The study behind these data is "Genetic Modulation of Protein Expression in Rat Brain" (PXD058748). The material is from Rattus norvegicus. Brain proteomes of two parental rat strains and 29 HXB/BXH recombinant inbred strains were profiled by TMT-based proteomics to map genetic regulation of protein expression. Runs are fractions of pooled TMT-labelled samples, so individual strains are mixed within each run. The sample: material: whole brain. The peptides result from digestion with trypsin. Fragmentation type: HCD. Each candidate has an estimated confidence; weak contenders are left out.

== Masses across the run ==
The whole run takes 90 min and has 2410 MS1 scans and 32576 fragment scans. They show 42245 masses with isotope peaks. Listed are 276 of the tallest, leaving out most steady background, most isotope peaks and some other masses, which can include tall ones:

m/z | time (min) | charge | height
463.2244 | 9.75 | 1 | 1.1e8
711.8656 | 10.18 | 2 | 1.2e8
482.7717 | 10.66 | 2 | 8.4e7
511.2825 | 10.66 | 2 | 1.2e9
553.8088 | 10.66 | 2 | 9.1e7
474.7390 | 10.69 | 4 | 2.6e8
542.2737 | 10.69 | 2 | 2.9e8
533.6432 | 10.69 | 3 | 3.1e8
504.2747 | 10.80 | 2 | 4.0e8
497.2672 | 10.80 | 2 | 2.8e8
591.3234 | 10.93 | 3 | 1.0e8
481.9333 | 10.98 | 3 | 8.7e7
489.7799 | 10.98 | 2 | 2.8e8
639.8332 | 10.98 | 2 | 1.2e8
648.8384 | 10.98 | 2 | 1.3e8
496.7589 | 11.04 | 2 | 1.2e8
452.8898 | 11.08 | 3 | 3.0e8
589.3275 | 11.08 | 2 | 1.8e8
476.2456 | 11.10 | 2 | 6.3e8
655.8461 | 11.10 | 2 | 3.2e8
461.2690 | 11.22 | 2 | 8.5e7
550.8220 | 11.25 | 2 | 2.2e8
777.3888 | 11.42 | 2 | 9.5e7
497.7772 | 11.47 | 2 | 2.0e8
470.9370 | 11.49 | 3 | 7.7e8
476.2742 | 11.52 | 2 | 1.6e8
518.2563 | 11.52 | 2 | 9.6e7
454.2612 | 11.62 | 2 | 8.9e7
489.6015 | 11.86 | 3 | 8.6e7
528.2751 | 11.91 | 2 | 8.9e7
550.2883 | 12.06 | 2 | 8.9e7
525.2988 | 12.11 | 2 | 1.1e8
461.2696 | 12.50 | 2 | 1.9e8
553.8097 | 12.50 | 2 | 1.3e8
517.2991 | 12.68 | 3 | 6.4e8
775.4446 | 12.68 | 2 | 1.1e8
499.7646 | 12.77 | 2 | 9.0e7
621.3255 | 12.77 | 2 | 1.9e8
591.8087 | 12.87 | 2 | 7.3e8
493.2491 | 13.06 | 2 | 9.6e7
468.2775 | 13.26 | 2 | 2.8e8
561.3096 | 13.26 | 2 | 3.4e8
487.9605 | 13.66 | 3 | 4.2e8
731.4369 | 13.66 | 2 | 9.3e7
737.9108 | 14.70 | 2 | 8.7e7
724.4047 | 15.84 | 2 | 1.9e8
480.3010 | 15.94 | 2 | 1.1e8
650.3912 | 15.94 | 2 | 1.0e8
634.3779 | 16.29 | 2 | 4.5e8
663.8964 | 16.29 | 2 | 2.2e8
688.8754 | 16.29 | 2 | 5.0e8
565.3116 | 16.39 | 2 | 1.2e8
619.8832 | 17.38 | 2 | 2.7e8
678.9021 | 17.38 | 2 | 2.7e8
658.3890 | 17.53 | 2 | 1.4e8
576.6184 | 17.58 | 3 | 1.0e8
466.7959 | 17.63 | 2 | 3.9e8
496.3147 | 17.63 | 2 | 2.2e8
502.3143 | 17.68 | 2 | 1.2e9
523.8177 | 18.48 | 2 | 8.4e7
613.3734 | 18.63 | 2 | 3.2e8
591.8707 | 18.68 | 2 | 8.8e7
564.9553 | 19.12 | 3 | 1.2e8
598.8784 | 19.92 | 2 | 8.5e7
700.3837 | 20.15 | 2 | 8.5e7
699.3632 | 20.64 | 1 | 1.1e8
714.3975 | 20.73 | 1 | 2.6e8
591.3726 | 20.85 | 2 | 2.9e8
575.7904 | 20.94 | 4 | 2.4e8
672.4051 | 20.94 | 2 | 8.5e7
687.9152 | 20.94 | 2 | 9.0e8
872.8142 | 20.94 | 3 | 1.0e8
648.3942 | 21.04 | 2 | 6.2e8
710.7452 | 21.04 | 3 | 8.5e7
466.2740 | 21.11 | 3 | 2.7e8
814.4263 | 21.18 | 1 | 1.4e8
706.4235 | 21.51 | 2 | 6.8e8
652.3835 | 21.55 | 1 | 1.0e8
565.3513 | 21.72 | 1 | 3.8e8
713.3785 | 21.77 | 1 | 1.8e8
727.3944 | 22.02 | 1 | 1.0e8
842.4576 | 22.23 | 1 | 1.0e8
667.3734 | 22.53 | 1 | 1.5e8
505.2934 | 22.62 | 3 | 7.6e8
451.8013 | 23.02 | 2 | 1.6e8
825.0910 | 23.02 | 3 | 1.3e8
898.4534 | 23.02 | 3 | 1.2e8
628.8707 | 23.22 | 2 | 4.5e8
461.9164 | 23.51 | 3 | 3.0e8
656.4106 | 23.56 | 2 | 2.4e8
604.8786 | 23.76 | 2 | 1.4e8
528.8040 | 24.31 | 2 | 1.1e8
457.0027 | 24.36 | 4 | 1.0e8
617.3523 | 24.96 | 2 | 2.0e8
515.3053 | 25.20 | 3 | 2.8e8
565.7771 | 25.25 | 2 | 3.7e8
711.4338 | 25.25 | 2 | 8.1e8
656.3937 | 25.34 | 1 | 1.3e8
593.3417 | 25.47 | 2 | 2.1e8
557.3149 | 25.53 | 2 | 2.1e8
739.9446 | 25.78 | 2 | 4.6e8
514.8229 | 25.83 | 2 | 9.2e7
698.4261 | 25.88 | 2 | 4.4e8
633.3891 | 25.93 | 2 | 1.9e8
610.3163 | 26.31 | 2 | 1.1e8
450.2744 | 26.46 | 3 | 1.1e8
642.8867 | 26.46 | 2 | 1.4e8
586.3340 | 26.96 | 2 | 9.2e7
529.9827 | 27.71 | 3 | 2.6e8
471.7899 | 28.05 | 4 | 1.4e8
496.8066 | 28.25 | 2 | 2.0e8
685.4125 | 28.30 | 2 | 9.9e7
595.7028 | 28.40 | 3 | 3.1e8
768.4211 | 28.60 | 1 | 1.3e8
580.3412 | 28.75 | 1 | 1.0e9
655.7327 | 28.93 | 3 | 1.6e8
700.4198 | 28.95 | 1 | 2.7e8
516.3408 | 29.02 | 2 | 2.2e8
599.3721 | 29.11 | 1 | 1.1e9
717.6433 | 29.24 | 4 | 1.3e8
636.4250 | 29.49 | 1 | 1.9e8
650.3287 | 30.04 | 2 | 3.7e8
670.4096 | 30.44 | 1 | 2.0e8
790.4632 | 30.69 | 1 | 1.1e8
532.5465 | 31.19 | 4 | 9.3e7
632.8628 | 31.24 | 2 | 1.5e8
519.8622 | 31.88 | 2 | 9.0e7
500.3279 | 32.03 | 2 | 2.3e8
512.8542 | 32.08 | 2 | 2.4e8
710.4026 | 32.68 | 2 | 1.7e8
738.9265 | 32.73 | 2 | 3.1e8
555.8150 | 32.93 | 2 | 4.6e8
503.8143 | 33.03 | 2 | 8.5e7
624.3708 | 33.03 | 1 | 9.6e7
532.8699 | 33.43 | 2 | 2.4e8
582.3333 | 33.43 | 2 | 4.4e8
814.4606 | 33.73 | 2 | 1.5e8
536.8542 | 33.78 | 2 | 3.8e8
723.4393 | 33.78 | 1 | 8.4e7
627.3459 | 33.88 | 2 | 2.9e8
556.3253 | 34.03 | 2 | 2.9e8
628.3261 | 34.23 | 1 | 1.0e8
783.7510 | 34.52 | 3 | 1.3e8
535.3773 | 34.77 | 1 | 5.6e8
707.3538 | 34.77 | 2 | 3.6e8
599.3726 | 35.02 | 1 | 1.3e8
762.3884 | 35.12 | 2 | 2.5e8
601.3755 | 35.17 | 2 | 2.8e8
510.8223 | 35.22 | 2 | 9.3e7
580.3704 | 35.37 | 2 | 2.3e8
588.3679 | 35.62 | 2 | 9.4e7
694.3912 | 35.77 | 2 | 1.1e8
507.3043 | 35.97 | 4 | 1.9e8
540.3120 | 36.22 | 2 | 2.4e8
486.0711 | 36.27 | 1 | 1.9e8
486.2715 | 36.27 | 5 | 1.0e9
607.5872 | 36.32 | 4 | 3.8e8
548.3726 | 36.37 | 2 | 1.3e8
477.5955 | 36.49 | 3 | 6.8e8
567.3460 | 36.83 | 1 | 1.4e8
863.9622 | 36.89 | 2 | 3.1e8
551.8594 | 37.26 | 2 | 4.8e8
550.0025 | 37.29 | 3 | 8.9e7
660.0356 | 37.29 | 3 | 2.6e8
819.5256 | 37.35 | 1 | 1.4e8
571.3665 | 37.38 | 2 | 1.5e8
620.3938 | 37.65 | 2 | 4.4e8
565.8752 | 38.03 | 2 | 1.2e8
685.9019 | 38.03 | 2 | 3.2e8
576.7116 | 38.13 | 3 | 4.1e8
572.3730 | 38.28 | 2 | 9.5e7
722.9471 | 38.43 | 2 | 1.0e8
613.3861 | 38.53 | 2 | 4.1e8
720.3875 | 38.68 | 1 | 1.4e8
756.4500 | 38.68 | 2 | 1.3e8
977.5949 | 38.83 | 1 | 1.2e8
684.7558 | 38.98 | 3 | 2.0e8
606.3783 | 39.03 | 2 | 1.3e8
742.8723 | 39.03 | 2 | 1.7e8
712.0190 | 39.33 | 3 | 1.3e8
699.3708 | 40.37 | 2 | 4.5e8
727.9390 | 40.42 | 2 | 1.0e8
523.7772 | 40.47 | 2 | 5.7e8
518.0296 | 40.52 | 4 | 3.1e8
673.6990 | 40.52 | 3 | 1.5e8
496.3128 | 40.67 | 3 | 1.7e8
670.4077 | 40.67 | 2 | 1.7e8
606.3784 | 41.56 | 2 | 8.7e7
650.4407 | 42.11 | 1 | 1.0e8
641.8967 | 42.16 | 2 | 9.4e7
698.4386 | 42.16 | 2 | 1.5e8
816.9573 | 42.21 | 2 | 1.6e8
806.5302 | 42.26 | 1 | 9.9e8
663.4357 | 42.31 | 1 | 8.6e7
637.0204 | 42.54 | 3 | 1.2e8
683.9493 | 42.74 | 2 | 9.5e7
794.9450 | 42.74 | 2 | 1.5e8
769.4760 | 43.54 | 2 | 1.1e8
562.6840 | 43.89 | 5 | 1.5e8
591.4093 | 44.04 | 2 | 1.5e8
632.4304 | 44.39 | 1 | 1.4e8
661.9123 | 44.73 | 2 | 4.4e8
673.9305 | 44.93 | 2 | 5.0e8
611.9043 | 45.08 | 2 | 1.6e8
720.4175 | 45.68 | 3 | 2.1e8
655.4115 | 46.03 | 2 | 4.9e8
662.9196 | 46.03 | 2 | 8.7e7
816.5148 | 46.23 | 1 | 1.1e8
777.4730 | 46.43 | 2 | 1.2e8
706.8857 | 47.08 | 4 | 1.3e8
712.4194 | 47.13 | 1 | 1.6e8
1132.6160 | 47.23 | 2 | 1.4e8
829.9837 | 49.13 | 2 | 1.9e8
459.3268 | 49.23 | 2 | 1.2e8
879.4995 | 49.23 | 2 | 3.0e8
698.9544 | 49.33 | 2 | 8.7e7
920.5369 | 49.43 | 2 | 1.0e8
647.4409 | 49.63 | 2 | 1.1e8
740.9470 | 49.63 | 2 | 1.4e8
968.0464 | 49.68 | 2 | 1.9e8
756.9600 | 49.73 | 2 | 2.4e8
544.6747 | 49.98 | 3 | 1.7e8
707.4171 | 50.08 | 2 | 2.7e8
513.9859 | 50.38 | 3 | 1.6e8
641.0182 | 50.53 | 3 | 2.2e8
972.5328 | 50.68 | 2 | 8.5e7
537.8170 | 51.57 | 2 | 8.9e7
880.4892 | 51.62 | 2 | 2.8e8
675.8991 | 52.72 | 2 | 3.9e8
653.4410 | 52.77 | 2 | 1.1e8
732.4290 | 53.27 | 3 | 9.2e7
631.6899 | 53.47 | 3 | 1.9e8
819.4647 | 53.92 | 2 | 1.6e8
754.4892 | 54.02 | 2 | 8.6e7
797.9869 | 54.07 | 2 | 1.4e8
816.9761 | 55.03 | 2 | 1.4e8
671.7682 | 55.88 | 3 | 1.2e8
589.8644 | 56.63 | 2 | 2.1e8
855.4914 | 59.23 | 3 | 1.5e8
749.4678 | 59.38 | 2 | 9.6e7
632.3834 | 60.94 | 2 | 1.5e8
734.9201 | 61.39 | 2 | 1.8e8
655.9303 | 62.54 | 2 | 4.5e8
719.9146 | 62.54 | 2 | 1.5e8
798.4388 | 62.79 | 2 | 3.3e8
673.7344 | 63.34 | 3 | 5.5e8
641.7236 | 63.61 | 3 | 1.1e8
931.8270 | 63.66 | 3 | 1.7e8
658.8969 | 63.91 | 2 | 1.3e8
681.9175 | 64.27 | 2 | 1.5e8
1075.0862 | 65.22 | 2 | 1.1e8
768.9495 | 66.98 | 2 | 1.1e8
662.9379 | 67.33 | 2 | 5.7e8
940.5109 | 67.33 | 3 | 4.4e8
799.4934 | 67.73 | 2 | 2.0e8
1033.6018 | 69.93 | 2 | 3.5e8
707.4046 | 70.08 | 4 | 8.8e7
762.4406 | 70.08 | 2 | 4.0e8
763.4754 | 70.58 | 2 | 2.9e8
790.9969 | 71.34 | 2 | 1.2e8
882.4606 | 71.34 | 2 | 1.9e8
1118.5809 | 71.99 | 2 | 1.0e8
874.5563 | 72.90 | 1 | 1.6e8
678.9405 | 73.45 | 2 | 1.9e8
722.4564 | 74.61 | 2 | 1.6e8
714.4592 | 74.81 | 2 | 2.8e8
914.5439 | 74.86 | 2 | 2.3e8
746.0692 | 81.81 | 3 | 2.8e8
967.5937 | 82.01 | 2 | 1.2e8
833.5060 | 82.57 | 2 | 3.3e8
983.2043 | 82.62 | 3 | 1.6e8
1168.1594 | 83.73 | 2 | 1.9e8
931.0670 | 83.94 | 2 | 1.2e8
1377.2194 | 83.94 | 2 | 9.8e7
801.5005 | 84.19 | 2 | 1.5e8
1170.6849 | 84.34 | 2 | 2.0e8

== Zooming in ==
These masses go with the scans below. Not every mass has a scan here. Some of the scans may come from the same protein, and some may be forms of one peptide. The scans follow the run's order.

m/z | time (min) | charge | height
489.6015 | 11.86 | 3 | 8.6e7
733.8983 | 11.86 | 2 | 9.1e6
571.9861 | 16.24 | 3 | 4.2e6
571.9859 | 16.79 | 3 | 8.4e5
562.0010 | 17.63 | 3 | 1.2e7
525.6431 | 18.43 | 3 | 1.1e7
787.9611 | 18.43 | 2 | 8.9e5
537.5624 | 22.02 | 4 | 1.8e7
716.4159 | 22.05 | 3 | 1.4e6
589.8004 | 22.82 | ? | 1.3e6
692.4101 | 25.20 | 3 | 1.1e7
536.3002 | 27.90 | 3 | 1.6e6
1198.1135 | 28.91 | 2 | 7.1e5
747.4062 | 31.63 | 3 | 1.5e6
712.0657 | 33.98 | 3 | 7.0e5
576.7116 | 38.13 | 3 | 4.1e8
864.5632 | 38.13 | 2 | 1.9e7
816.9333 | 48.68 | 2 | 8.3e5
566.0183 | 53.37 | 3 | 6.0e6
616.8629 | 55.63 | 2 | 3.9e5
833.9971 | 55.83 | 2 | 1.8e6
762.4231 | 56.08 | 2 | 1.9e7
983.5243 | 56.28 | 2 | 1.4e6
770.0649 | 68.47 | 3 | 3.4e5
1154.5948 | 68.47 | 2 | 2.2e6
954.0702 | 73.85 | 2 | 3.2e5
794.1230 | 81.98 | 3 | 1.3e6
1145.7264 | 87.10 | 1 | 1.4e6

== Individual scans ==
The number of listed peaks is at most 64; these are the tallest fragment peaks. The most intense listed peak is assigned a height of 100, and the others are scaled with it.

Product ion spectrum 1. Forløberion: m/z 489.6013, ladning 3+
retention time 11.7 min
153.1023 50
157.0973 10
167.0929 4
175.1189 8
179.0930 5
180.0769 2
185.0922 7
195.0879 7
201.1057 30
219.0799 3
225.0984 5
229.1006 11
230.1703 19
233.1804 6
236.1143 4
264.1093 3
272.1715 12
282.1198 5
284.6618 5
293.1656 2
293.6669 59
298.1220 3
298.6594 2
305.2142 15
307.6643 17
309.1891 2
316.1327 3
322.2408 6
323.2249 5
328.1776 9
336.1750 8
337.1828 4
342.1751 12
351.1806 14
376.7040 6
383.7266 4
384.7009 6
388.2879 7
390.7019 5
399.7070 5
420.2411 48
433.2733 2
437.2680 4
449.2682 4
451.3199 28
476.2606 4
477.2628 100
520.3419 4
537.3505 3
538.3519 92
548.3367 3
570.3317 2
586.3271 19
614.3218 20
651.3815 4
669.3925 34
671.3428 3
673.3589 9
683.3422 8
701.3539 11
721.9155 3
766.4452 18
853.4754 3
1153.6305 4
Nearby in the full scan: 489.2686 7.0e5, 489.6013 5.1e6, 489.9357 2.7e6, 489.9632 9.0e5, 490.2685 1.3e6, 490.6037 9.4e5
Possible peptides:
- [TMTpro]-DGHSPMSK[TMTpro]	almost certain
Fragment annotation:
  157.10 int. SP-CO
  167.09 int. GH-CO
  185.09 int. SP
  195.09 int. GH
  201.11 int. PM-CO
  219.08 int. MS
  225.10 int. HS
  229.10 int. PM
  264.11 int. GHS-H2O
  282.12 int. GHS
  298.12 int. SPM-H2O
  298.66 b3-H2O++
  305.21 tag ion
  307.66 b3++
  316.13 int. SPM
  342.18 b4-H2O++
  351.18 b4++
  383.73 y4++
  390.70 b5-H2O++
  399.71 b5++
  420.24 b1
  449.27 a2
  451.32 y1
  477.26 b2
  520.34 y2-H2O
  538.35 y2
  586.33 a3
  614.32 b3
  651.38 y3-H2O
  669.39 y3
  673.36 a4
  683.34 b4-H2O
  701.35 b4
  766.45 y4
  853.48 y5

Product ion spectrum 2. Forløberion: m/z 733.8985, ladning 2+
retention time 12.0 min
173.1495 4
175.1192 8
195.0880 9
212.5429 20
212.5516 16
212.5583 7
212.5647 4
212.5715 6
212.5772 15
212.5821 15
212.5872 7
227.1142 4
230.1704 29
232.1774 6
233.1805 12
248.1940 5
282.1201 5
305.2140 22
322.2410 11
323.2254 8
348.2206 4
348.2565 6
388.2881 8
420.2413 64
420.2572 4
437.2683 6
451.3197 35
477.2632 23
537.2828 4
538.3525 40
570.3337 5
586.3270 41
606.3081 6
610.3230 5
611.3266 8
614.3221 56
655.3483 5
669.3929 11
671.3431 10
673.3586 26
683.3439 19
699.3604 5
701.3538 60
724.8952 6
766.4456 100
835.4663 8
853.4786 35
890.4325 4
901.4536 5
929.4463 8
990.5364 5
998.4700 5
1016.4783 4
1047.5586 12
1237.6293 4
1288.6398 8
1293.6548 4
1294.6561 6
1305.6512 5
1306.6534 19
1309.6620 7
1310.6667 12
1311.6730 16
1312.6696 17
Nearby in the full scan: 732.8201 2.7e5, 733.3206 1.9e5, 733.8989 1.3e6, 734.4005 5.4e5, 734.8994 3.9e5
Same neutral mass as scan 1, in a different charge state and at about the same time. Shared peaks include that scan's b2, b3, b4, y1, y2, y3, y4 and y5.
Possible peptides:
- [TMTpro]-DGHSPMSK[TMTpro]	almost certain
Fragment annotation:
  195.09 int. GH
  282.12 int. GHS
  305.21 tag ion
  420.24 b1
  451.32 y1
  477.26 b2
  538.35 y2
  586.33 a3
  614.32 b3
  669.39 y3
  673.36 a4
  683.34 b4-H2O
  701.35 b4
  724.90 p-H2O++
  766.45 y4
  835.47 y5-H2O
  853.48 y5
  901.45 a6
  929.45 b6
  990.54 y6
  998.47 b7-H2O
  1016.48 b7
  1047.56 y7

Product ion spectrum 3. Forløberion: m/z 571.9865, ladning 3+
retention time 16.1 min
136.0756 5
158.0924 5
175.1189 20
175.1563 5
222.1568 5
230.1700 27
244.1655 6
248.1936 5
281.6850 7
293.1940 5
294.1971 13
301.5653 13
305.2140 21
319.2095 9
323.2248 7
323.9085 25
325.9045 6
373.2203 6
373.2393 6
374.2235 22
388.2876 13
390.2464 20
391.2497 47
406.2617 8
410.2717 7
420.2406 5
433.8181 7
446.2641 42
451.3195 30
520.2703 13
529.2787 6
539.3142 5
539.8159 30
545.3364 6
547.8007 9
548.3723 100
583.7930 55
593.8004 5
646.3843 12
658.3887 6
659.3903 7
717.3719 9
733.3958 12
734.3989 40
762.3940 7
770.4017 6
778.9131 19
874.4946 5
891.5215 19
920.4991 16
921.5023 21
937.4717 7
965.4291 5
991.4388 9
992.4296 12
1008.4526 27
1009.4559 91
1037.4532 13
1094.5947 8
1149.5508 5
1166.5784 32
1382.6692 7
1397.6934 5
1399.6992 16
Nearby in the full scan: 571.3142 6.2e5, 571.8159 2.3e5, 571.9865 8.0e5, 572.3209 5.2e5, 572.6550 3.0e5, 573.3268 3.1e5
Possible peptides:
- [TMTpro]-TRTLDC[Carbamidomethyl]DPK[TMTpro]	almost certain
Fragment annotation:
  281.69 b2++
  305.21 tag ion
  406.26 b1
  446.26 b5++
  451.32 y1
  545.34 b2-NH3
  548.37 y2
  583.79 b7++
  646.38 b3-NH3
  874.49 b5-NH3
  891.52 b5
  1149.55 b7-NH3
  1166.58 b7

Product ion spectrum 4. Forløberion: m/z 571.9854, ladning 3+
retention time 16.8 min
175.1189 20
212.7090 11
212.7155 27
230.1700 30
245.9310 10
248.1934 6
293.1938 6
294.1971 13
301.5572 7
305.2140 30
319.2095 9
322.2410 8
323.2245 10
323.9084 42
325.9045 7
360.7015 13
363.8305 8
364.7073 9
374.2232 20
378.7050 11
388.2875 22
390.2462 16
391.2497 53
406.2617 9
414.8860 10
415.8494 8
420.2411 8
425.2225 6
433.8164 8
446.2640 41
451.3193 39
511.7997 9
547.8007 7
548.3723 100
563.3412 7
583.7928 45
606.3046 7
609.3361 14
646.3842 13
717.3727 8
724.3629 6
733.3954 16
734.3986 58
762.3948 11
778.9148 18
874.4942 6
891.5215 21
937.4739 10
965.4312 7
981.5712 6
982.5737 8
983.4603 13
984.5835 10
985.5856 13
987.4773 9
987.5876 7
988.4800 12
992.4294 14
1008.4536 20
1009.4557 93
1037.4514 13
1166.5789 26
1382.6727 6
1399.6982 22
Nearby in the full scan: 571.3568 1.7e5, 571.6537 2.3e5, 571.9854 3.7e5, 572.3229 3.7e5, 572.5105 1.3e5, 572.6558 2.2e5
The same precursor as scan 3. The peaks in common include scan 3's b1, b5, b5++, b7, b7++, y1 and y2.
Possible peptides:
- [TMTpro]-TRTLDC[Carbamidomethyl]DPK[TMTpro]	almost certain
Fragment annotation:
  305.21 tag ion
  406.26 b1
  446.26 b5++
  451.32 y1
  548.37 y2
  583.79 b7++
  646.38 b3-NH3
  874.49 b5-NH3
  891.52 b5
  1166.58 b7

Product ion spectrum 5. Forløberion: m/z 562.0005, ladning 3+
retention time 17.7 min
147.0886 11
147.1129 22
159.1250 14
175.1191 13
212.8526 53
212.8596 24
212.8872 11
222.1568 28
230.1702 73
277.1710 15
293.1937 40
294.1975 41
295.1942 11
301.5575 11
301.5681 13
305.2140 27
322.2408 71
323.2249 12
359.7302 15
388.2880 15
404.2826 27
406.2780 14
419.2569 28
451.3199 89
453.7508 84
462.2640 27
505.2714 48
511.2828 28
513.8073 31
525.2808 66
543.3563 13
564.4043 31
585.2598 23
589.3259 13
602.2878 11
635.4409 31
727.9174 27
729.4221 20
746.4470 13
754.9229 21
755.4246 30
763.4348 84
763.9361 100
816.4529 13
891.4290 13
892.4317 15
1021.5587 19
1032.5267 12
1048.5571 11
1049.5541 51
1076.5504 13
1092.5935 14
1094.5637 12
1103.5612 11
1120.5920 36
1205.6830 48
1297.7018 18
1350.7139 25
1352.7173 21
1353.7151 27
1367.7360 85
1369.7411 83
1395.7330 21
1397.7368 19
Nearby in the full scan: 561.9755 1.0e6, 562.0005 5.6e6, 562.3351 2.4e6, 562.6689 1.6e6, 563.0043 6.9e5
Possible peptides:
- [TMTpro]-VRGESSEALK[TMTpro]	almost certain
Fragment annotation:
  305.21 tag ion
  404.28 b1
  451.32 y1
  525.28 b7++
  543.36 b2-NH3
  564.40 y2
  635.44 y3
  729.42 b4-NH3
  746.45 b4
  816.45 b5-NH3
  1021.56 a7
  1032.53 b7-NH3
  1049.55 b7
  1092.59 a8
  1103.56 b8-NH3
  1120.59 b8

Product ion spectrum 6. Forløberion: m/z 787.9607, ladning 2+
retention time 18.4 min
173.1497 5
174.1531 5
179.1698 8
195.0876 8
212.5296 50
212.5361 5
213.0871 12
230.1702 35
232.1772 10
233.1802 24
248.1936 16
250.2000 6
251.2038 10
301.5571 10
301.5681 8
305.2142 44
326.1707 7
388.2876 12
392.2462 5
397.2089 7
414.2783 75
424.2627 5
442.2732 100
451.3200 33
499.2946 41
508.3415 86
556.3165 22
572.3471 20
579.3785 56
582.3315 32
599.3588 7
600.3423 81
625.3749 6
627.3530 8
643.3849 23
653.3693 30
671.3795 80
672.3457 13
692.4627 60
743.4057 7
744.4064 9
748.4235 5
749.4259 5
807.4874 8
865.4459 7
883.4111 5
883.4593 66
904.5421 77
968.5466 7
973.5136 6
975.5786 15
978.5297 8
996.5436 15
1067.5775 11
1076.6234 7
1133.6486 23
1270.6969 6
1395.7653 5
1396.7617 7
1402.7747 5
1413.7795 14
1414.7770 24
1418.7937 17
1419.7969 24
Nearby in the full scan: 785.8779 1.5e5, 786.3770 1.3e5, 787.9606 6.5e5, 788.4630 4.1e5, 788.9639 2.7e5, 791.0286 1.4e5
Possible peptides:
- [TMTpro]-HGASPELQK[TMTpro]	highly likely
Fragment annotation:
  305.21 tag ion
  414.28 a1
  442.27 b1
  451.32 y1
  499.29 b2
  579.38 y2
  692.46 y3
  865.45 b6-H2O
  883.46 b6
  968.55 a7
  978.53 b7-H2O
  996.54 b7
  1076.62 y7
  1133.65 y8

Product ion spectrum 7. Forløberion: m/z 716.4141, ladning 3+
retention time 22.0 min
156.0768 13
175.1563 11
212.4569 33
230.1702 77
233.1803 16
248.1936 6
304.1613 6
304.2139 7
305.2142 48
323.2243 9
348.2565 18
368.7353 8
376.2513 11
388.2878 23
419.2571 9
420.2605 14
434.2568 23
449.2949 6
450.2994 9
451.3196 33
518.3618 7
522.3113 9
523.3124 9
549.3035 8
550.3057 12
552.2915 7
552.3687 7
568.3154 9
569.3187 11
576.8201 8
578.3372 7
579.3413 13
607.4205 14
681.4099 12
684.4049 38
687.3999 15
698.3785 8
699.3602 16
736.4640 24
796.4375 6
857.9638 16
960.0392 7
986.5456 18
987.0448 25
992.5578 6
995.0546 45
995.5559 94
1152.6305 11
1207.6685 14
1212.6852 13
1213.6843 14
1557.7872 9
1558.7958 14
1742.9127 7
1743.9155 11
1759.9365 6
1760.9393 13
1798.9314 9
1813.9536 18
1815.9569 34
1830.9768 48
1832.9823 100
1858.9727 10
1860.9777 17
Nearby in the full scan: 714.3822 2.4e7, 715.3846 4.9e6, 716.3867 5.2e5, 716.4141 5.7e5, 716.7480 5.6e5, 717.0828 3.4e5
Possible peptides:
- [TMTpro]-EK[TMTpro]ETWEERK[TMTpro]	highly likely
Fragment annotation:
  304.21 y2++
  305.21 tag ion
  368.74 y3++
  434.26 b1
  451.32 y1
  576.82 y6++
  607.42 y2
  736.46 y3
  1152.63 y6

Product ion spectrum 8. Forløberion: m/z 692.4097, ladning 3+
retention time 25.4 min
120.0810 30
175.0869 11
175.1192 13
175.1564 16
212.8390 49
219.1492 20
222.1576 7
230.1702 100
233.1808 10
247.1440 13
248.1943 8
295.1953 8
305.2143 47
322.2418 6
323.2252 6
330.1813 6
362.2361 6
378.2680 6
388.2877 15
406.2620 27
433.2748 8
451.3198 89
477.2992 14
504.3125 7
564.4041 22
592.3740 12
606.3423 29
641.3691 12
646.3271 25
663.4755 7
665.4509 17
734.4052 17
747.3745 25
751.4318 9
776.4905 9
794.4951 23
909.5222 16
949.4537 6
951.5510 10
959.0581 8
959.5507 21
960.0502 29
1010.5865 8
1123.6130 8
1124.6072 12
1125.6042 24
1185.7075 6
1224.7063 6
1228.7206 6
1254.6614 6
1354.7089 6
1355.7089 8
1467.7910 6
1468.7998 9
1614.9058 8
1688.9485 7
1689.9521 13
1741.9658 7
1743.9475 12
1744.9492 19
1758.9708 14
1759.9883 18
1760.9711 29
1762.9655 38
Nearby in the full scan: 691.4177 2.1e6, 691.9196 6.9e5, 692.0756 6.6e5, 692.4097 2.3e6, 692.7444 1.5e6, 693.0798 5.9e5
Possible peptides:
- [TMTpro]-TAEQK[TMTpro]DETLK[TMTpro]	almost certain
Fragment annotation:
  305.21 tag ion
  378.27 a1
  406.26 b1
  451.32 y1
  477.30 b2
  564.40 y2
  606.34 b3
  641.37 b6++
  665.45 y3
  734.41 b4
  776.49 y4-H2O
  794.50 y4
  909.52 y5

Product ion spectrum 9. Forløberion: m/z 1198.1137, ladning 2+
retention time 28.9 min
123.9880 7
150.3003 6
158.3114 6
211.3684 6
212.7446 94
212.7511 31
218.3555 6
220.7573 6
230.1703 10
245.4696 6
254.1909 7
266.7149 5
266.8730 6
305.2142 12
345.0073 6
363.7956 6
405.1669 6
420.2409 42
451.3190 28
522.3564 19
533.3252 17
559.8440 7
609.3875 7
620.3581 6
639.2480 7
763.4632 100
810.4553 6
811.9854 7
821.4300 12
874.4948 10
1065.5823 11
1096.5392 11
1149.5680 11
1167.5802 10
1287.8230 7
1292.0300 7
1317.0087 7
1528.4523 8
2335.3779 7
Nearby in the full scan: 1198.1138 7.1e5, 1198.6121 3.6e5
Possible peptides:
- [TMTpro]-DLSSNSTSAYSSQPGSAK[TMTpro]	almost certain
Fragment annotation:
  305.21 tag ion
  420.24 b1
  451.32 y1
  522.36 y2
  533.33 b2
  609.39 y3
  620.36 b3
  763.46 y5
  821.43 b5
  874.49 y6-NH3
  1065.58 y8
  1096.54 b8
  1149.57 b9-H2O
  1167.58 b9

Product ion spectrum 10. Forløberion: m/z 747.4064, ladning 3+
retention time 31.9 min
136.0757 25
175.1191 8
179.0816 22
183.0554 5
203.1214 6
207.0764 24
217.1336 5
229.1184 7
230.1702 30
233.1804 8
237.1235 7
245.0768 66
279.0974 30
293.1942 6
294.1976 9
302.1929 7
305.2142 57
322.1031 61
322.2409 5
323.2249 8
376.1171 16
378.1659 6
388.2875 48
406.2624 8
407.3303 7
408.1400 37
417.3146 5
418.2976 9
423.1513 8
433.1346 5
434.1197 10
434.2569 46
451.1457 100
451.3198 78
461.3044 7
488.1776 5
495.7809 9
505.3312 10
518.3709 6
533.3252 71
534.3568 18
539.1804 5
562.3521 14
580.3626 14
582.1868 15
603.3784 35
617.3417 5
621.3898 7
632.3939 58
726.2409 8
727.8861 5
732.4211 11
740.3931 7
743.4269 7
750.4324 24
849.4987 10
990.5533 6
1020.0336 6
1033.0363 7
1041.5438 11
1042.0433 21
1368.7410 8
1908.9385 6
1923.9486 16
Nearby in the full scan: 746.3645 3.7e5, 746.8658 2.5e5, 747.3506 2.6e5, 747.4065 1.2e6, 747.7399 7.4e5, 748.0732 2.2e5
Possible peptides:
- [TMTpro]-TTRTPEVSGYTYEK[TMTpro]	highly likely
Fragment annotation:
  136.08 Y immonium
  305.21 tag ion
  406.26 b1
  451.32 y1
  495.78 b6++
  562.35 y2-H2O
  580.36 y2
  617.34 b9++
  740.39 b11-H2O++
  743.43 y3
  990.55 b6

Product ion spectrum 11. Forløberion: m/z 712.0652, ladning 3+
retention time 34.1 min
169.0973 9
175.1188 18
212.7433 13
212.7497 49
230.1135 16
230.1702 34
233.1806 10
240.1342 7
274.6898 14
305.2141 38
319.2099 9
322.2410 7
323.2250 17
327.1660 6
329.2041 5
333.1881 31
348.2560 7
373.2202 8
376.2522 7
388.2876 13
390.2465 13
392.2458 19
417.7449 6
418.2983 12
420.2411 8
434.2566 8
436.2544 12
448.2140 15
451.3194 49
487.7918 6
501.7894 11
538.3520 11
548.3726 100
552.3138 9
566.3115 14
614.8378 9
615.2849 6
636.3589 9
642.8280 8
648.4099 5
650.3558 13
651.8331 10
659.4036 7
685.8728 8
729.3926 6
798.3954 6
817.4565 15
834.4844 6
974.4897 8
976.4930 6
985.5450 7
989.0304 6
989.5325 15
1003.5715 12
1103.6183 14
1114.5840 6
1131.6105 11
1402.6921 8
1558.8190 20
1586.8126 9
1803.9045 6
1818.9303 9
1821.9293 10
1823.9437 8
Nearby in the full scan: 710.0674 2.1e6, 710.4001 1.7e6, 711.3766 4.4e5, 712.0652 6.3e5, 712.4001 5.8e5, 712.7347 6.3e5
Possible peptides:
- [TMTpro]-MLREPAEPAASEPK[TMTpro]	almost certain
Fragment annotation:
  230.11 int. AAS
  240.13 int. PAA
  274.69 y2++
  305.21 tag ion
  327.17 int. PAAS
  417.74 b4++
  436.25 b1
  451.32 y1
  501.79 b6++
  548.37 y2
  566.31 b7++
  614.84 b8++
  650.36 b9++
  659.40 y3-H2O
  685.87 b10++
  729.39 b11++
  817.46 b4-NH3
  834.48 b4
  985.55 b6-NH3
  1003.57 y7
  1103.62 a7
  1114.58 b7-NH3
  1131.61 b7
  1558.82 a12
  1586.81 b12

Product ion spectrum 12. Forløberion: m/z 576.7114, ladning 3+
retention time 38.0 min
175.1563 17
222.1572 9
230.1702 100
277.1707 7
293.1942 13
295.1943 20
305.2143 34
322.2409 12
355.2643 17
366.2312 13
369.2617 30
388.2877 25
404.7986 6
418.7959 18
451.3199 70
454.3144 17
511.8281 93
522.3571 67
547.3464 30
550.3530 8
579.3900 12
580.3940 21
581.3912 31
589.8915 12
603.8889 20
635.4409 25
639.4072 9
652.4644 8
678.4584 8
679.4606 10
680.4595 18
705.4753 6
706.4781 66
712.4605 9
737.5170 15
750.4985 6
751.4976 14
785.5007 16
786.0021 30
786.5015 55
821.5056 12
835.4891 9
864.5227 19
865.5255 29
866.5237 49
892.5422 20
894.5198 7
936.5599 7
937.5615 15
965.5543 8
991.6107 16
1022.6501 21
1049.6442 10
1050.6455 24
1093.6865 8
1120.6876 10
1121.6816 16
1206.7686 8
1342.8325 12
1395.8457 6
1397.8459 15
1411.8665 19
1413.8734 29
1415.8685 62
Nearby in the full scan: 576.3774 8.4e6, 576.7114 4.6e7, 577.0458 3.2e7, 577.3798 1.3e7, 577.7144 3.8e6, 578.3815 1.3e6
Possible peptides:
- [TMTpro]-K[TMTpro]VADALAK[TMTpro]	almost certain
Fragment annotation:
  305.21 tag ion
  369.26 b1++
  418.80 b2++
  451.32 y1
  454.31 b3++
  511.83 b4++
  522.36 y2
  547.35 b5++
  603.89 b6++
  635.44 y3
  639.41 b7++
  706.48 y4
  737.52 b1
  821.51 y5
  892.54 y6
  991.61 y7
  1022.65 b4
  1093.69 b5
  1206.77 b6

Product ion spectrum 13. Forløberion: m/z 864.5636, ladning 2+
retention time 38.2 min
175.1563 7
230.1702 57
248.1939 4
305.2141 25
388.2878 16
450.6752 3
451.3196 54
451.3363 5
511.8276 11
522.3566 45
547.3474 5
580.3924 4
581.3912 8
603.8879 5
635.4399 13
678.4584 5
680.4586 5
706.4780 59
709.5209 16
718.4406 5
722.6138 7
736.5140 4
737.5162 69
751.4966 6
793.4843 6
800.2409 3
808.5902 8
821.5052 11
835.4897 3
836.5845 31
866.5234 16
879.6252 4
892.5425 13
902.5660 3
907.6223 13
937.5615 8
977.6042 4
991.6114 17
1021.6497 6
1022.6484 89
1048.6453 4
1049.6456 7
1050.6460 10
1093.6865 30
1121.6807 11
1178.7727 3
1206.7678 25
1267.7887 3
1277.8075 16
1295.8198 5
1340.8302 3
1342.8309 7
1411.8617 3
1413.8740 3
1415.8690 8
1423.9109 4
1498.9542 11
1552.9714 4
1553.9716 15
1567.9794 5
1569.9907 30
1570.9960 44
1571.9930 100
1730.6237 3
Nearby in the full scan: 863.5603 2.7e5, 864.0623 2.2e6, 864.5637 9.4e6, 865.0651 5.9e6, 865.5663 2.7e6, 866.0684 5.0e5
Same neutral mass as scan 12, in a different charge state and at about the same time. The peaks in common include that scan's b6++, y1, y2, y3, y4, y5, y6 and y7.
Possible peptides:
- [TMTpro]-K[TMTpro]VADALAK[TMTpro]	almost certain
Fragment annotation:
  305.21 tag ion
  451.32 y1
  511.83 b4++
  522.36 y2
  547.35 b5++
  603.89 b6++
  635.44 y3
  706.48 y4
  709.52 a1
  737.52 b1
  808.59 a2
  821.51 y5
  836.58 b2
  879.63 a3
  892.54 y6
  907.62 b3
  991.61 y7
  1022.65 b4
  1093.69 b5
  1178.77 a6
  1206.77 b6
  1277.81 b7

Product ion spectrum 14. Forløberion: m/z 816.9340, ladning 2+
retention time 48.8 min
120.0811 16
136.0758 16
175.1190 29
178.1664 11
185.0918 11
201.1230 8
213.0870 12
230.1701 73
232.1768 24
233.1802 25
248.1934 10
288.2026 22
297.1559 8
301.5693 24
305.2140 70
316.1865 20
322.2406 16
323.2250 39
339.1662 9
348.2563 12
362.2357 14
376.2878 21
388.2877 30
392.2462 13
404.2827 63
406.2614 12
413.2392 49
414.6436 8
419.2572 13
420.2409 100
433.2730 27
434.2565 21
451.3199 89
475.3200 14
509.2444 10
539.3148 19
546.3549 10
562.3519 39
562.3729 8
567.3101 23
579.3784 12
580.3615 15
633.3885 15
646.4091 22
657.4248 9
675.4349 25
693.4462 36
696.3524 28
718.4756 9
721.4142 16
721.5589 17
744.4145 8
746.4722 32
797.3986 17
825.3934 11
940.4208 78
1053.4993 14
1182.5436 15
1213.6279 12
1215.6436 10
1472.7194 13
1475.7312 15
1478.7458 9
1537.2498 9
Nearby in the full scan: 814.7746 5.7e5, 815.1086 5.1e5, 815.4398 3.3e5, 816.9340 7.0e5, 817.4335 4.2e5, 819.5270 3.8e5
Possible peptides:
- [TMTpro]-DFEEDLEK[TMTpro]	almost certain
Fragment annotation:
  120.08 F immonium
  305.21 tag ion
  392.25 a1
  420.24 b1
  451.32 y1
  539.31 a2
  562.35 y2-H2O
  567.31 b2
  580.36 y2
  675.43 y3-H2O
  693.45 y3
  696.35 b3
  797.40 a4
  825.39 b4
  940.42 b5
  1053.50 b6
  1182.54 b7
  1213.63 y7

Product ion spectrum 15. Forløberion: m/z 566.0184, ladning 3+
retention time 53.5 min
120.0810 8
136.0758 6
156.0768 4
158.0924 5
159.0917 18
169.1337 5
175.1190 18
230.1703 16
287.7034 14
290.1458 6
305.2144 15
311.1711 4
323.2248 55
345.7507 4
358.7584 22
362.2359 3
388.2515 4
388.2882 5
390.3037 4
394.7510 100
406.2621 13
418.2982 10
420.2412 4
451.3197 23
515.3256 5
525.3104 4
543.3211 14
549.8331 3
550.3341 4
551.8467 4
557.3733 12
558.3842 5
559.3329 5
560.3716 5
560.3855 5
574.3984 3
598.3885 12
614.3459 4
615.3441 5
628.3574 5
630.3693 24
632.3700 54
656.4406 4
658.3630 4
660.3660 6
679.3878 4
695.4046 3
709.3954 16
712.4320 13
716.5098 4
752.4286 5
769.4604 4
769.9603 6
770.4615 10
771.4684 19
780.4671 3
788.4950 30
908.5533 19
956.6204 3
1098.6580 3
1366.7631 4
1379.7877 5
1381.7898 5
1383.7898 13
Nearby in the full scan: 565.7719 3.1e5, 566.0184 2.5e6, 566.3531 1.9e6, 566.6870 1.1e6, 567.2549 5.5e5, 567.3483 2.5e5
Possible peptides:
- [TMTpro]-LRVDPVNFK[TMTpro]	almost certain
Fragment annotation:
  120.08 F immonium
  287.70 b2++
  305.21 tag ion
  311.17 int. PVN
  390.30 a1
  394.75 b4++
  418.30 b1
  451.32 y1
  549.83 b7++
  550.33 b7++ isotope
  557.37 b2-NH3
  574.40 b2
  598.39 y2
  656.44 b3-NH3
  695.40 y3-NH3
  712.43 y3
  771.47 b4-NH3
  788.50 b4
  908.55 y5
  1098.66 b7

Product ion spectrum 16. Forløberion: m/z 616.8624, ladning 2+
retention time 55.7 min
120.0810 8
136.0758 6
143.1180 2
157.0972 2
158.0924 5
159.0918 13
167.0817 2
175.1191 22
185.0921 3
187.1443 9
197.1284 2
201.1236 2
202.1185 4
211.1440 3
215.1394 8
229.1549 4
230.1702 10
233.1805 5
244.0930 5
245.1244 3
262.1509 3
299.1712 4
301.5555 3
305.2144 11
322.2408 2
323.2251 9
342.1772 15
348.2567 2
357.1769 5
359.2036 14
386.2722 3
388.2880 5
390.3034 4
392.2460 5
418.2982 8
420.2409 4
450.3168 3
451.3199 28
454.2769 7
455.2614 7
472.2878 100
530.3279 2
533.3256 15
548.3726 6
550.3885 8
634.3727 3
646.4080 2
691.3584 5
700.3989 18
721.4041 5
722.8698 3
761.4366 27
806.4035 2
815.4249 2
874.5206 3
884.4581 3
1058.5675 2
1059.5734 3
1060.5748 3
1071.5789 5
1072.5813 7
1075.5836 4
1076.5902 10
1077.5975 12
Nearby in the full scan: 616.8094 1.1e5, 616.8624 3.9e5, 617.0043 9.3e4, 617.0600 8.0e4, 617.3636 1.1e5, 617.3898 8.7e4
Possible peptides:
- [TMTpro]-LDLDLPSR	almost certain
Fragment annotation:
  157.10 int. PS-CO
  158.09 y1-NH3
  167.08 int. PS-H2O
  175.12 y1
  185.09 int. PS
  211.14 int. LP
  245.12 y2-NH3
  262.15 y2
  305.21 tag ion
  342.18 y3-NH3
  359.20 y3
  390.30 a1
  418.30 b1
  454.28 y4-H2O
  455.26 y4-NH3
  472.29 y4
  533.33 b2
  646.41 b3
  700.40 y6
  761.44 b4
  815.42 y7
  874.52 b5

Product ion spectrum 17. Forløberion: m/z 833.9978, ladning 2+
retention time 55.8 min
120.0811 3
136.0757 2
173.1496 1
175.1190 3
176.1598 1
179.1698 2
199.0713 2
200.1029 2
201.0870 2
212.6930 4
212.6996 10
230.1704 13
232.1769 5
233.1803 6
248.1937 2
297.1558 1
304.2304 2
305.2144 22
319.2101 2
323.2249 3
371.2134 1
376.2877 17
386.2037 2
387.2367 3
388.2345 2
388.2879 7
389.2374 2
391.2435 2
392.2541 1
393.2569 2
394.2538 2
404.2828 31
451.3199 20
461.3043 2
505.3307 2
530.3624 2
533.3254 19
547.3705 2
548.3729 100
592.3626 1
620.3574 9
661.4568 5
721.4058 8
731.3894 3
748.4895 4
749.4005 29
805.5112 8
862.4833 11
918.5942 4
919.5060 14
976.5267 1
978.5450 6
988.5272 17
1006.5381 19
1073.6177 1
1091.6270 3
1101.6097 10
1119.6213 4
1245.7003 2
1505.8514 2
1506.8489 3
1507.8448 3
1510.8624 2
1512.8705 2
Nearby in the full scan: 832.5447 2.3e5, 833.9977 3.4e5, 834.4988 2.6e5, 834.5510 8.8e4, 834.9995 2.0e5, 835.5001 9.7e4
Possible peptides:
- [TMTpro]-VESELGSLPK[TMTpro]	almost certain
Fragment annotation:
  305.21 tag ion
  376.29 a1
  394.25 y5-H2O++
  404.28 b1
  451.32 y1
  505.33 a2
  530.36 y2-H2O
  533.33 b2
  548.37 y2
  592.36 a3
  620.36 b3
  661.46 y3
  721.41 a4
  731.39 b4-H2O
  748.49 y4
  749.40 b4
  805.51 y5
  862.48 b5
  918.59 y6
  919.51 b6
  978.55 a7
  988.53 b7-H2O
  1006.54 b7
  1091.63 a8
  1101.61 b8-H2O
  1119.62 b8
  1245.70 y9-H2O

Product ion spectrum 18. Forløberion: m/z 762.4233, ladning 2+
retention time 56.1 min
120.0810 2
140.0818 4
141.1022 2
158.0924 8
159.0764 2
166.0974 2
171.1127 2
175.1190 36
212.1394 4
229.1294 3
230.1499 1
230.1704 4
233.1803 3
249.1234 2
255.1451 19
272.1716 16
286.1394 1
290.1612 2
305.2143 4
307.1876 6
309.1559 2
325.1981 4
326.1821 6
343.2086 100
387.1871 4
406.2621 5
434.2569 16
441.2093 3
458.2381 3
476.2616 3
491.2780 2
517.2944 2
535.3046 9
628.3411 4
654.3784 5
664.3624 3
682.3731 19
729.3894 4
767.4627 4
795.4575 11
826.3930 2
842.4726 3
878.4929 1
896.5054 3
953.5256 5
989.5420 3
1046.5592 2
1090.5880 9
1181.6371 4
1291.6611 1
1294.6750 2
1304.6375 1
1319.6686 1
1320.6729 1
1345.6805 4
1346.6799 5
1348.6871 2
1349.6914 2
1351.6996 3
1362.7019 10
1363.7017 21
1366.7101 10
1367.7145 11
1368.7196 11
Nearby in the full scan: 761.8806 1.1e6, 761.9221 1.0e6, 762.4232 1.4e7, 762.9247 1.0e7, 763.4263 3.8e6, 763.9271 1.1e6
Possible peptides:
- [TMTpro]-ETFITGLDAPR	almost certain
Fragment annotation:
  120.08 F immonium
  158.09 y1-NH3
  159.08 int. TG
  171.11 int. GL
  175.12 y1
  249.12 int. TF
  255.15 y2-NH3
  272.17 y2
  286.14 int. GLD
  305.21 tag ion
  325.20 y3-H2O
  326.18 y3-NH3
  343.21 y3
  387.19 int. TGLD
  406.26 a1
  434.26 b1
  441.21 y4-NH3
  458.24 y4
  517.29 b2-H2O
  535.30 b2
  628.34 y6
  654.38 a3
  664.36 b3-H2O
  682.37 b3
  729.39 y7
  767.46 a4
  795.46 b4
  842.47 y8
  878.49 b5-H2O
  896.51 b5
  953.53 b6
  989.54 y9
  1090.59 y10
  1181.64 b8

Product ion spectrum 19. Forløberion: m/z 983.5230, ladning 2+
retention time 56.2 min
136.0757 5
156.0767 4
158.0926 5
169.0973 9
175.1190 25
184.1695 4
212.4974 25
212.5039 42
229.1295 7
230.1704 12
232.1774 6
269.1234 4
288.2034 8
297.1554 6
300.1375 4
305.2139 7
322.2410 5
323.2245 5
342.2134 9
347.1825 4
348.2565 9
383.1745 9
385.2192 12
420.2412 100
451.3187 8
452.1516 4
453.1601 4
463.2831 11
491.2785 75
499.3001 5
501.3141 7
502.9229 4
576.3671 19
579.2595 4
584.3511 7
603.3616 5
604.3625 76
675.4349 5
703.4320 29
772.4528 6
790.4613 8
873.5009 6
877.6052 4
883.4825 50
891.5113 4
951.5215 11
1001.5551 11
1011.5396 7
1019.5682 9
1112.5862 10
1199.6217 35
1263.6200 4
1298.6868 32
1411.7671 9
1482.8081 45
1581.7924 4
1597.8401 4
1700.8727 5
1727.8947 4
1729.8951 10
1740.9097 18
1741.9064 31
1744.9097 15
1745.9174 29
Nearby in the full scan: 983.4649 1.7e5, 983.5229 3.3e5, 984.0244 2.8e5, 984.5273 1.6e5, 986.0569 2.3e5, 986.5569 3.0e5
Possible peptides:
- [TMTpro]-DAIVSTQPAM[Oxidation]MVNLR	about even
- [TMTpro]-DAIVSTQPAMM[Oxidation]VNLR	about even
The doubt is over which residue is modified.
Fragment annotation for the leading candidate:
  158.09 y1-NH3
  169.10 int. PA
  175.12 y1
  288.20 y2
  297.16 int. QPA
  305.21 tag ion
  385.22 y3-NH3
  420.24 b1
  463.28 a2
  491.28 b2
  501.31 y4
  576.37 a3
  604.36 b3
  675.43 a4
  703.43 b4
  772.45 b5-H2O
  790.46 b5
  873.50 b6-H2O
  883.48 y8-CH4SO
  891.51 b6
  951.52 p-CH4SO++
  1001.56 b7-H2O
  1011.54 y9-CH4SO
  1019.57 b7
  1112.59 y10-CH4SO
  1199.62 y11-CH4SO
  1263.62 y11
  1298.69 y12-CH4SO
  1411.77 y13-CH4SO
  1482.81 y14-CH4SO

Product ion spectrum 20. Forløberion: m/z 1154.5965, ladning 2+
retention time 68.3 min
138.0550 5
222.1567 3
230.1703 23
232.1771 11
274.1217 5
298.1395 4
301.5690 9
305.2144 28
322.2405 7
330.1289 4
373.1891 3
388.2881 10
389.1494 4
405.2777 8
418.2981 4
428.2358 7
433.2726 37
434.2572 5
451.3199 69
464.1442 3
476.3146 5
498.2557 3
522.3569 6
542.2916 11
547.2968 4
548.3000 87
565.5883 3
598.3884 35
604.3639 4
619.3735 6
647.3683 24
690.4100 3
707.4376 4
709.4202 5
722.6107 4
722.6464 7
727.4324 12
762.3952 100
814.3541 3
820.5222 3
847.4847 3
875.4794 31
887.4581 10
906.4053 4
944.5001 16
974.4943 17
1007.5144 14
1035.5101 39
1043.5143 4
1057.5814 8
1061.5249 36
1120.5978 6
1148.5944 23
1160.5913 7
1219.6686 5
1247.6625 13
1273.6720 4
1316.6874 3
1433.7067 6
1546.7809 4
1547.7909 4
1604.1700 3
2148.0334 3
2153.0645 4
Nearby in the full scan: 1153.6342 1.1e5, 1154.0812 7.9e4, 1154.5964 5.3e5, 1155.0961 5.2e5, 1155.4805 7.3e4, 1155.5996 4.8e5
Possible peptides:
- [TMTpro]-QDVDLC[Carbamidomethyl]LVSSC[Carbamidomethyl]EFK[TMTpro]	almost certain
Fragment annotation:
  274.12 int. LC[Carbamidomethyl]
  305.21 tag ion
  330.13 int. DVD
  373.19 int. C[Carbamidomethyl]LV
  389.15 int. DLC[Carbamidomethyl]
  405.28 a1
  433.27 b1
  451.32 y1
  464.14 int. SSC[Carbamidomethyl]E
  548.30 b2
  598.39 y2
  619.37 a3
  647.37 b3
  709.42 y3-H2O
  727.43 y3
  762.40 b4
  847.48 a5
  875.48 b5
  887.46 y4
  974.49 y5
  1007.51 a6
  1035.51 b6
  1043.51 y6-H2O
  1061.52 y6
  1120.60 a7
  1148.59 b7
  1160.59 y7
  1219.67 a8
  1247.66 b8
  1273.67 y8
  1316.69 b9-H2O
  1433.71 y9
  1546.78 y10
  1547.79 y10 isotope

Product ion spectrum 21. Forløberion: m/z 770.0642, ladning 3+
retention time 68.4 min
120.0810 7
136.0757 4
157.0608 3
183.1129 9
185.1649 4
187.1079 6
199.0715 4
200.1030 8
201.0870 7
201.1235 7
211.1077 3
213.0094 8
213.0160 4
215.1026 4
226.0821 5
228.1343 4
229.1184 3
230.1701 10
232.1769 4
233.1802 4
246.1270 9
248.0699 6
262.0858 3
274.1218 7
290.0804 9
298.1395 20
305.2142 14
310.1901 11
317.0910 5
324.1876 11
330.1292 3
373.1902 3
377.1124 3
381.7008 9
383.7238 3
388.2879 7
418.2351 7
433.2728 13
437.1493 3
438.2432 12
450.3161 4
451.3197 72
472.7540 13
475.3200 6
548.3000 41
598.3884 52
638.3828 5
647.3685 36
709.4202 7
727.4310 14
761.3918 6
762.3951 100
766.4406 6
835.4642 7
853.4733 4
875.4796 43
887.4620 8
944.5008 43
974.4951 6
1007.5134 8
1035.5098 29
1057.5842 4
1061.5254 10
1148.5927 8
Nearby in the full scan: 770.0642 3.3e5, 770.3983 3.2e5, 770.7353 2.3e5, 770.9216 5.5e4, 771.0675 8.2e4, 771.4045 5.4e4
Same neutral mass as scan 20, at another charge and at about the same time. Recurring here: scan 20's b6, b7, y1, y2, y3, y4, y5 and y6.
Possible peptides:
- [TMTpro]-QDVDLC[Carbamidomethyl]LVSSC[Carbamidomethyl]EFK[TMTpro]	almost certain
Fragment annotation:
  120.08 F immonium
  187.11 int. VS
  201.12 int. DL-CO
  215.10 int. DV
  229.12 int. DL
  246.13 int. LC[Carbamidomethyl]-CO
  248.07 int. SC[Carbamidomethyl]
  262.09 int. C[Carbamidomethyl]E-CO
  274.12 int. LC[Carbamidomethyl]
  290.08 int. C[Carbamidomethyl]E
  305.21 tag ion
  330.13 int. DVD
  373.19 int. C[Carbamidomethyl]LV
  377.11 int. SC[Carbamidomethyl]E
  433.27 b1
  437.15 int. C[Carbamidomethyl]EF
  451.32 y1
  548.30 b2
  598.39 y2
  647.37 b3
  709.42 y3-H2O
  727.43 y3
  762.40 b4
  875.48 b5
  887.46 y4
  974.50 y5
  1007.51 a6
  1035.51 b6
  1061.53 y6
  1148.59 b7

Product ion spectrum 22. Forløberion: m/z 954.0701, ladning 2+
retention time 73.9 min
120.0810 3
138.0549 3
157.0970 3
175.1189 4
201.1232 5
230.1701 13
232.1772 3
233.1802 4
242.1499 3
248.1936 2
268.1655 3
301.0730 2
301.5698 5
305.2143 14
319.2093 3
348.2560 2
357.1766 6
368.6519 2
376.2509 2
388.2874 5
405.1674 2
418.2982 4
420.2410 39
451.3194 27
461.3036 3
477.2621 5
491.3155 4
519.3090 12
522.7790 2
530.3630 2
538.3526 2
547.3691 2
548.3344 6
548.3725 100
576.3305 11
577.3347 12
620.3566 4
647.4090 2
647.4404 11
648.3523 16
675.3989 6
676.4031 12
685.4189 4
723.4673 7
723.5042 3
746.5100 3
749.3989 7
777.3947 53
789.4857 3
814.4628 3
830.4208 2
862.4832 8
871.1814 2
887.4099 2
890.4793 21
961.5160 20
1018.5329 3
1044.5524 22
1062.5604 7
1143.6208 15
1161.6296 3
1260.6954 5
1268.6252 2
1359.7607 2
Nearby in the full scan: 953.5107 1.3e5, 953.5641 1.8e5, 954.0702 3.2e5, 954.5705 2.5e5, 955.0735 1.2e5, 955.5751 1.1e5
Possible peptides:
- [TMTpro]-DVEEIATVVVPK[TMTpro]	almost certain
Fragment annotation:
  201.12 int. TV
  305.21 tag ion
  420.24 b1
  451.32 y1
  491.32 a2
  519.31 b2
  530.36 y2-H2O
  548.37 y2
  620.36 a3
  647.44 y3
  648.35 b3
  746.51 y4
  749.40 a4
  777.39 b4
  862.48 a5
  890.48 b5
  961.52 b6
  1044.55 b7-H2O
  1062.56 b7
  1143.62 b8-H2O
  1161.63 b8
  1260.70 b9
  1359.76 b10

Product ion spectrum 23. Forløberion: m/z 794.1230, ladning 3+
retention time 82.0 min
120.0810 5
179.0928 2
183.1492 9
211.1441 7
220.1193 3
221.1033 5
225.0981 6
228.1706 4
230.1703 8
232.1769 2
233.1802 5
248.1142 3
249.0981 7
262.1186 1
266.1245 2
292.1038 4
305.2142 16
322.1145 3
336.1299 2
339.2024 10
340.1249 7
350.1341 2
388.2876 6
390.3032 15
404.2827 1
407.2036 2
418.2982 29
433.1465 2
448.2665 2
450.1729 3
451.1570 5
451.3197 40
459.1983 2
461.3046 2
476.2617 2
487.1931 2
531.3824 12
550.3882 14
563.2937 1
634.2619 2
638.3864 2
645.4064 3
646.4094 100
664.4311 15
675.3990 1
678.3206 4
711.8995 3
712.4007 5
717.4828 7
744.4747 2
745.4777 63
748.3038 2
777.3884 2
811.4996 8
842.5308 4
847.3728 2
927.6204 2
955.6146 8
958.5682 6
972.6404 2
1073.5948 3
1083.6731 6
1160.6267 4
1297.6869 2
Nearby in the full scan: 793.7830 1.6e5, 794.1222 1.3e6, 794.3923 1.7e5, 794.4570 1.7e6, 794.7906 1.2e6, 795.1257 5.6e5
Possible peptides:
- [TMTpro]-ILDVPLQHSDFFNVK[TMTpro]	almost certain
Fragment annotation:
  120.08 F immonium
  183.15 int. PL-CO
  211.14 int. PL
  225.10 int. HS
  262.12 int. FN
  266.12 int. QH
  305.21 tag ion
  322.11 int. HSD-H2O
  339.20 int. PLQ
  340.12 int. HSD
  350.13 int. SDF
  390.30 a1
  418.30 b1
  451.32 y1
  476.26 int. PLQH
  487.19 int. HSDF
  531.38 b2
  550.39 y2
  563.29 int. PLQHS
  646.41 b3
  664.43 y3
  678.32 int. PLQHSD
  711.90 b10++
  712.40 b10++ isotope
  717.48 a4
  745.48 b4
  811.50 y4
  842.53 b5
  927.62 a6
  955.61 b6
  958.57 y5
  1073.59 y6
  1083.67 b7
  1160.63 y7
  1297.69 y8

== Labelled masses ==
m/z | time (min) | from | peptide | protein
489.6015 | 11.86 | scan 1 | [TMTpro]-DGHSPMSK[TMTpro] | Map1a
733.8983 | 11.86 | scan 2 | [TMTpro]-DGHSPMSK[TMTpro] | Map1a
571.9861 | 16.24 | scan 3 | [TMTpro]-TRTLDC[Carbamidomethyl]DPK[TMTpro] | Glul
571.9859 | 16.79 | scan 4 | [TMTpro]-TRTLDC[Carbamidomethyl]DPK[TMTpro] | Glul
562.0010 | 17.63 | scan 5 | [TMTpro]-VRGESSEALK[TMTpro] | Map1a
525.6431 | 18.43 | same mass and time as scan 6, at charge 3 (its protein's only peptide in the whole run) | [TMTpro]-HGASPELQK[TMTpro] | Pex11b (rests on one peptide)
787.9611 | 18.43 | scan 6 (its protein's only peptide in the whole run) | [TMTpro]-HGASPELQK[TMTpro] | Pex11b (rests on one peptide)
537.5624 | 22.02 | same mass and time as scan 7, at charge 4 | [TMTpro]-EK[TMTpro]ETWEERK[TMTpro] | Map1a
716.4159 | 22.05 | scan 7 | [TMTpro]-EK[TMTpro]ETWEERK[TMTpro] | Map1a
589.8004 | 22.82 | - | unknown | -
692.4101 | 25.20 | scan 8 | [TMTpro]-TAEQK[TMTpro]DETLK[TMTpro] | Map1a
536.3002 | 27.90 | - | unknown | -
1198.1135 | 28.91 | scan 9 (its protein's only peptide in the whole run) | [TMTpro]-DLSSNSTSAYSSQPGSAK[TMTpro] | Unkl (rests on one peptide)
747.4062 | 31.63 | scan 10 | [TMTpro]-TTRTPEVSGYTYEK[TMTpro] | Map1b
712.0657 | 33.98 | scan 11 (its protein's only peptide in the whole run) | [TMTpro]-MLREPAEPAASEPK[TMTpro] | Pdlim4 (rests on one peptide)
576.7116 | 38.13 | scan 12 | [TMTpro]-K[TMTpro]VADALAK[TMTpro] | Hba1 (or a close relative)
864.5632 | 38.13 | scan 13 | [TMTpro]-K[TMTpro]VADALAK[TMTpro] | Hba1 (or a close relative)
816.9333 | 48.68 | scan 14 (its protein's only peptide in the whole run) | [TMTpro]-DFEEDLEK[TMTpro] | Hectd2 (rests on one peptide)
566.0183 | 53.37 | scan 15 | [TMTpro]-LRVDPVNFK[TMTpro] | Hba1 (or a close relative)
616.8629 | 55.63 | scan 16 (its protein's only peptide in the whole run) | [TMTpro]-LDLDLPSR | Apc2 (rests on one peptide)
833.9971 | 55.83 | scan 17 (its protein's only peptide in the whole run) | [TMTpro]-VESELGSLPK[TMTpro] | Pxmp2 (rests on one peptide)
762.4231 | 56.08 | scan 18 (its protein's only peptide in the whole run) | [TMTpro]-ETFITGLDAPR | Tnc (rests on one peptide)
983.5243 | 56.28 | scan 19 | [TMTpro]-DAIVSTQPAM[Oxidation]MVNLR (site uncertain) | C2cd2l
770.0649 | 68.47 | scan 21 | [TMTpro]-QDVDLC[Carbamidomethyl]LVSSC[Carbamidomethyl]EFK[TMTpro] | Map1b
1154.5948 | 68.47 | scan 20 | [TMTpro]-QDVDLC[Carbamidomethyl]LVSSC[Carbamidomethyl]EFK[TMTpro] | Map1b
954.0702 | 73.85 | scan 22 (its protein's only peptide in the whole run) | [TMTpro]-DVEEIATVVVPK[TMTpro] | Llph (rests on one peptide)
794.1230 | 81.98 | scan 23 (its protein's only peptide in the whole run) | [TMTpro]-ILDVPLQHSDFFNVK[TMTpro] | Mrps2 (rests on one peptide)
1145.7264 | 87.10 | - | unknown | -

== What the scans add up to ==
- Scans 1, 2, 5, 7 and 8: 4 peptides of Microtubule-associated protein 1A (Map1a, P34926). These scans cover residues 380-389, 618-626, 1531-1540 and 2632-2639 of its 2774 residues.
- Scans 10, 20 and 21: 2 peptides of Microtubule-associated protein 1B (Map1b, P15205). These scans cover residues 1956-1969 and 2071-2084 of its 2461 residues.
- Scans 12, 13 and 15: 2 peptides of Hemoglobin subunit alpha-1/2 (Hba1, P01946). These scans cover residues 62-69 and 92-100 of its 142 residues.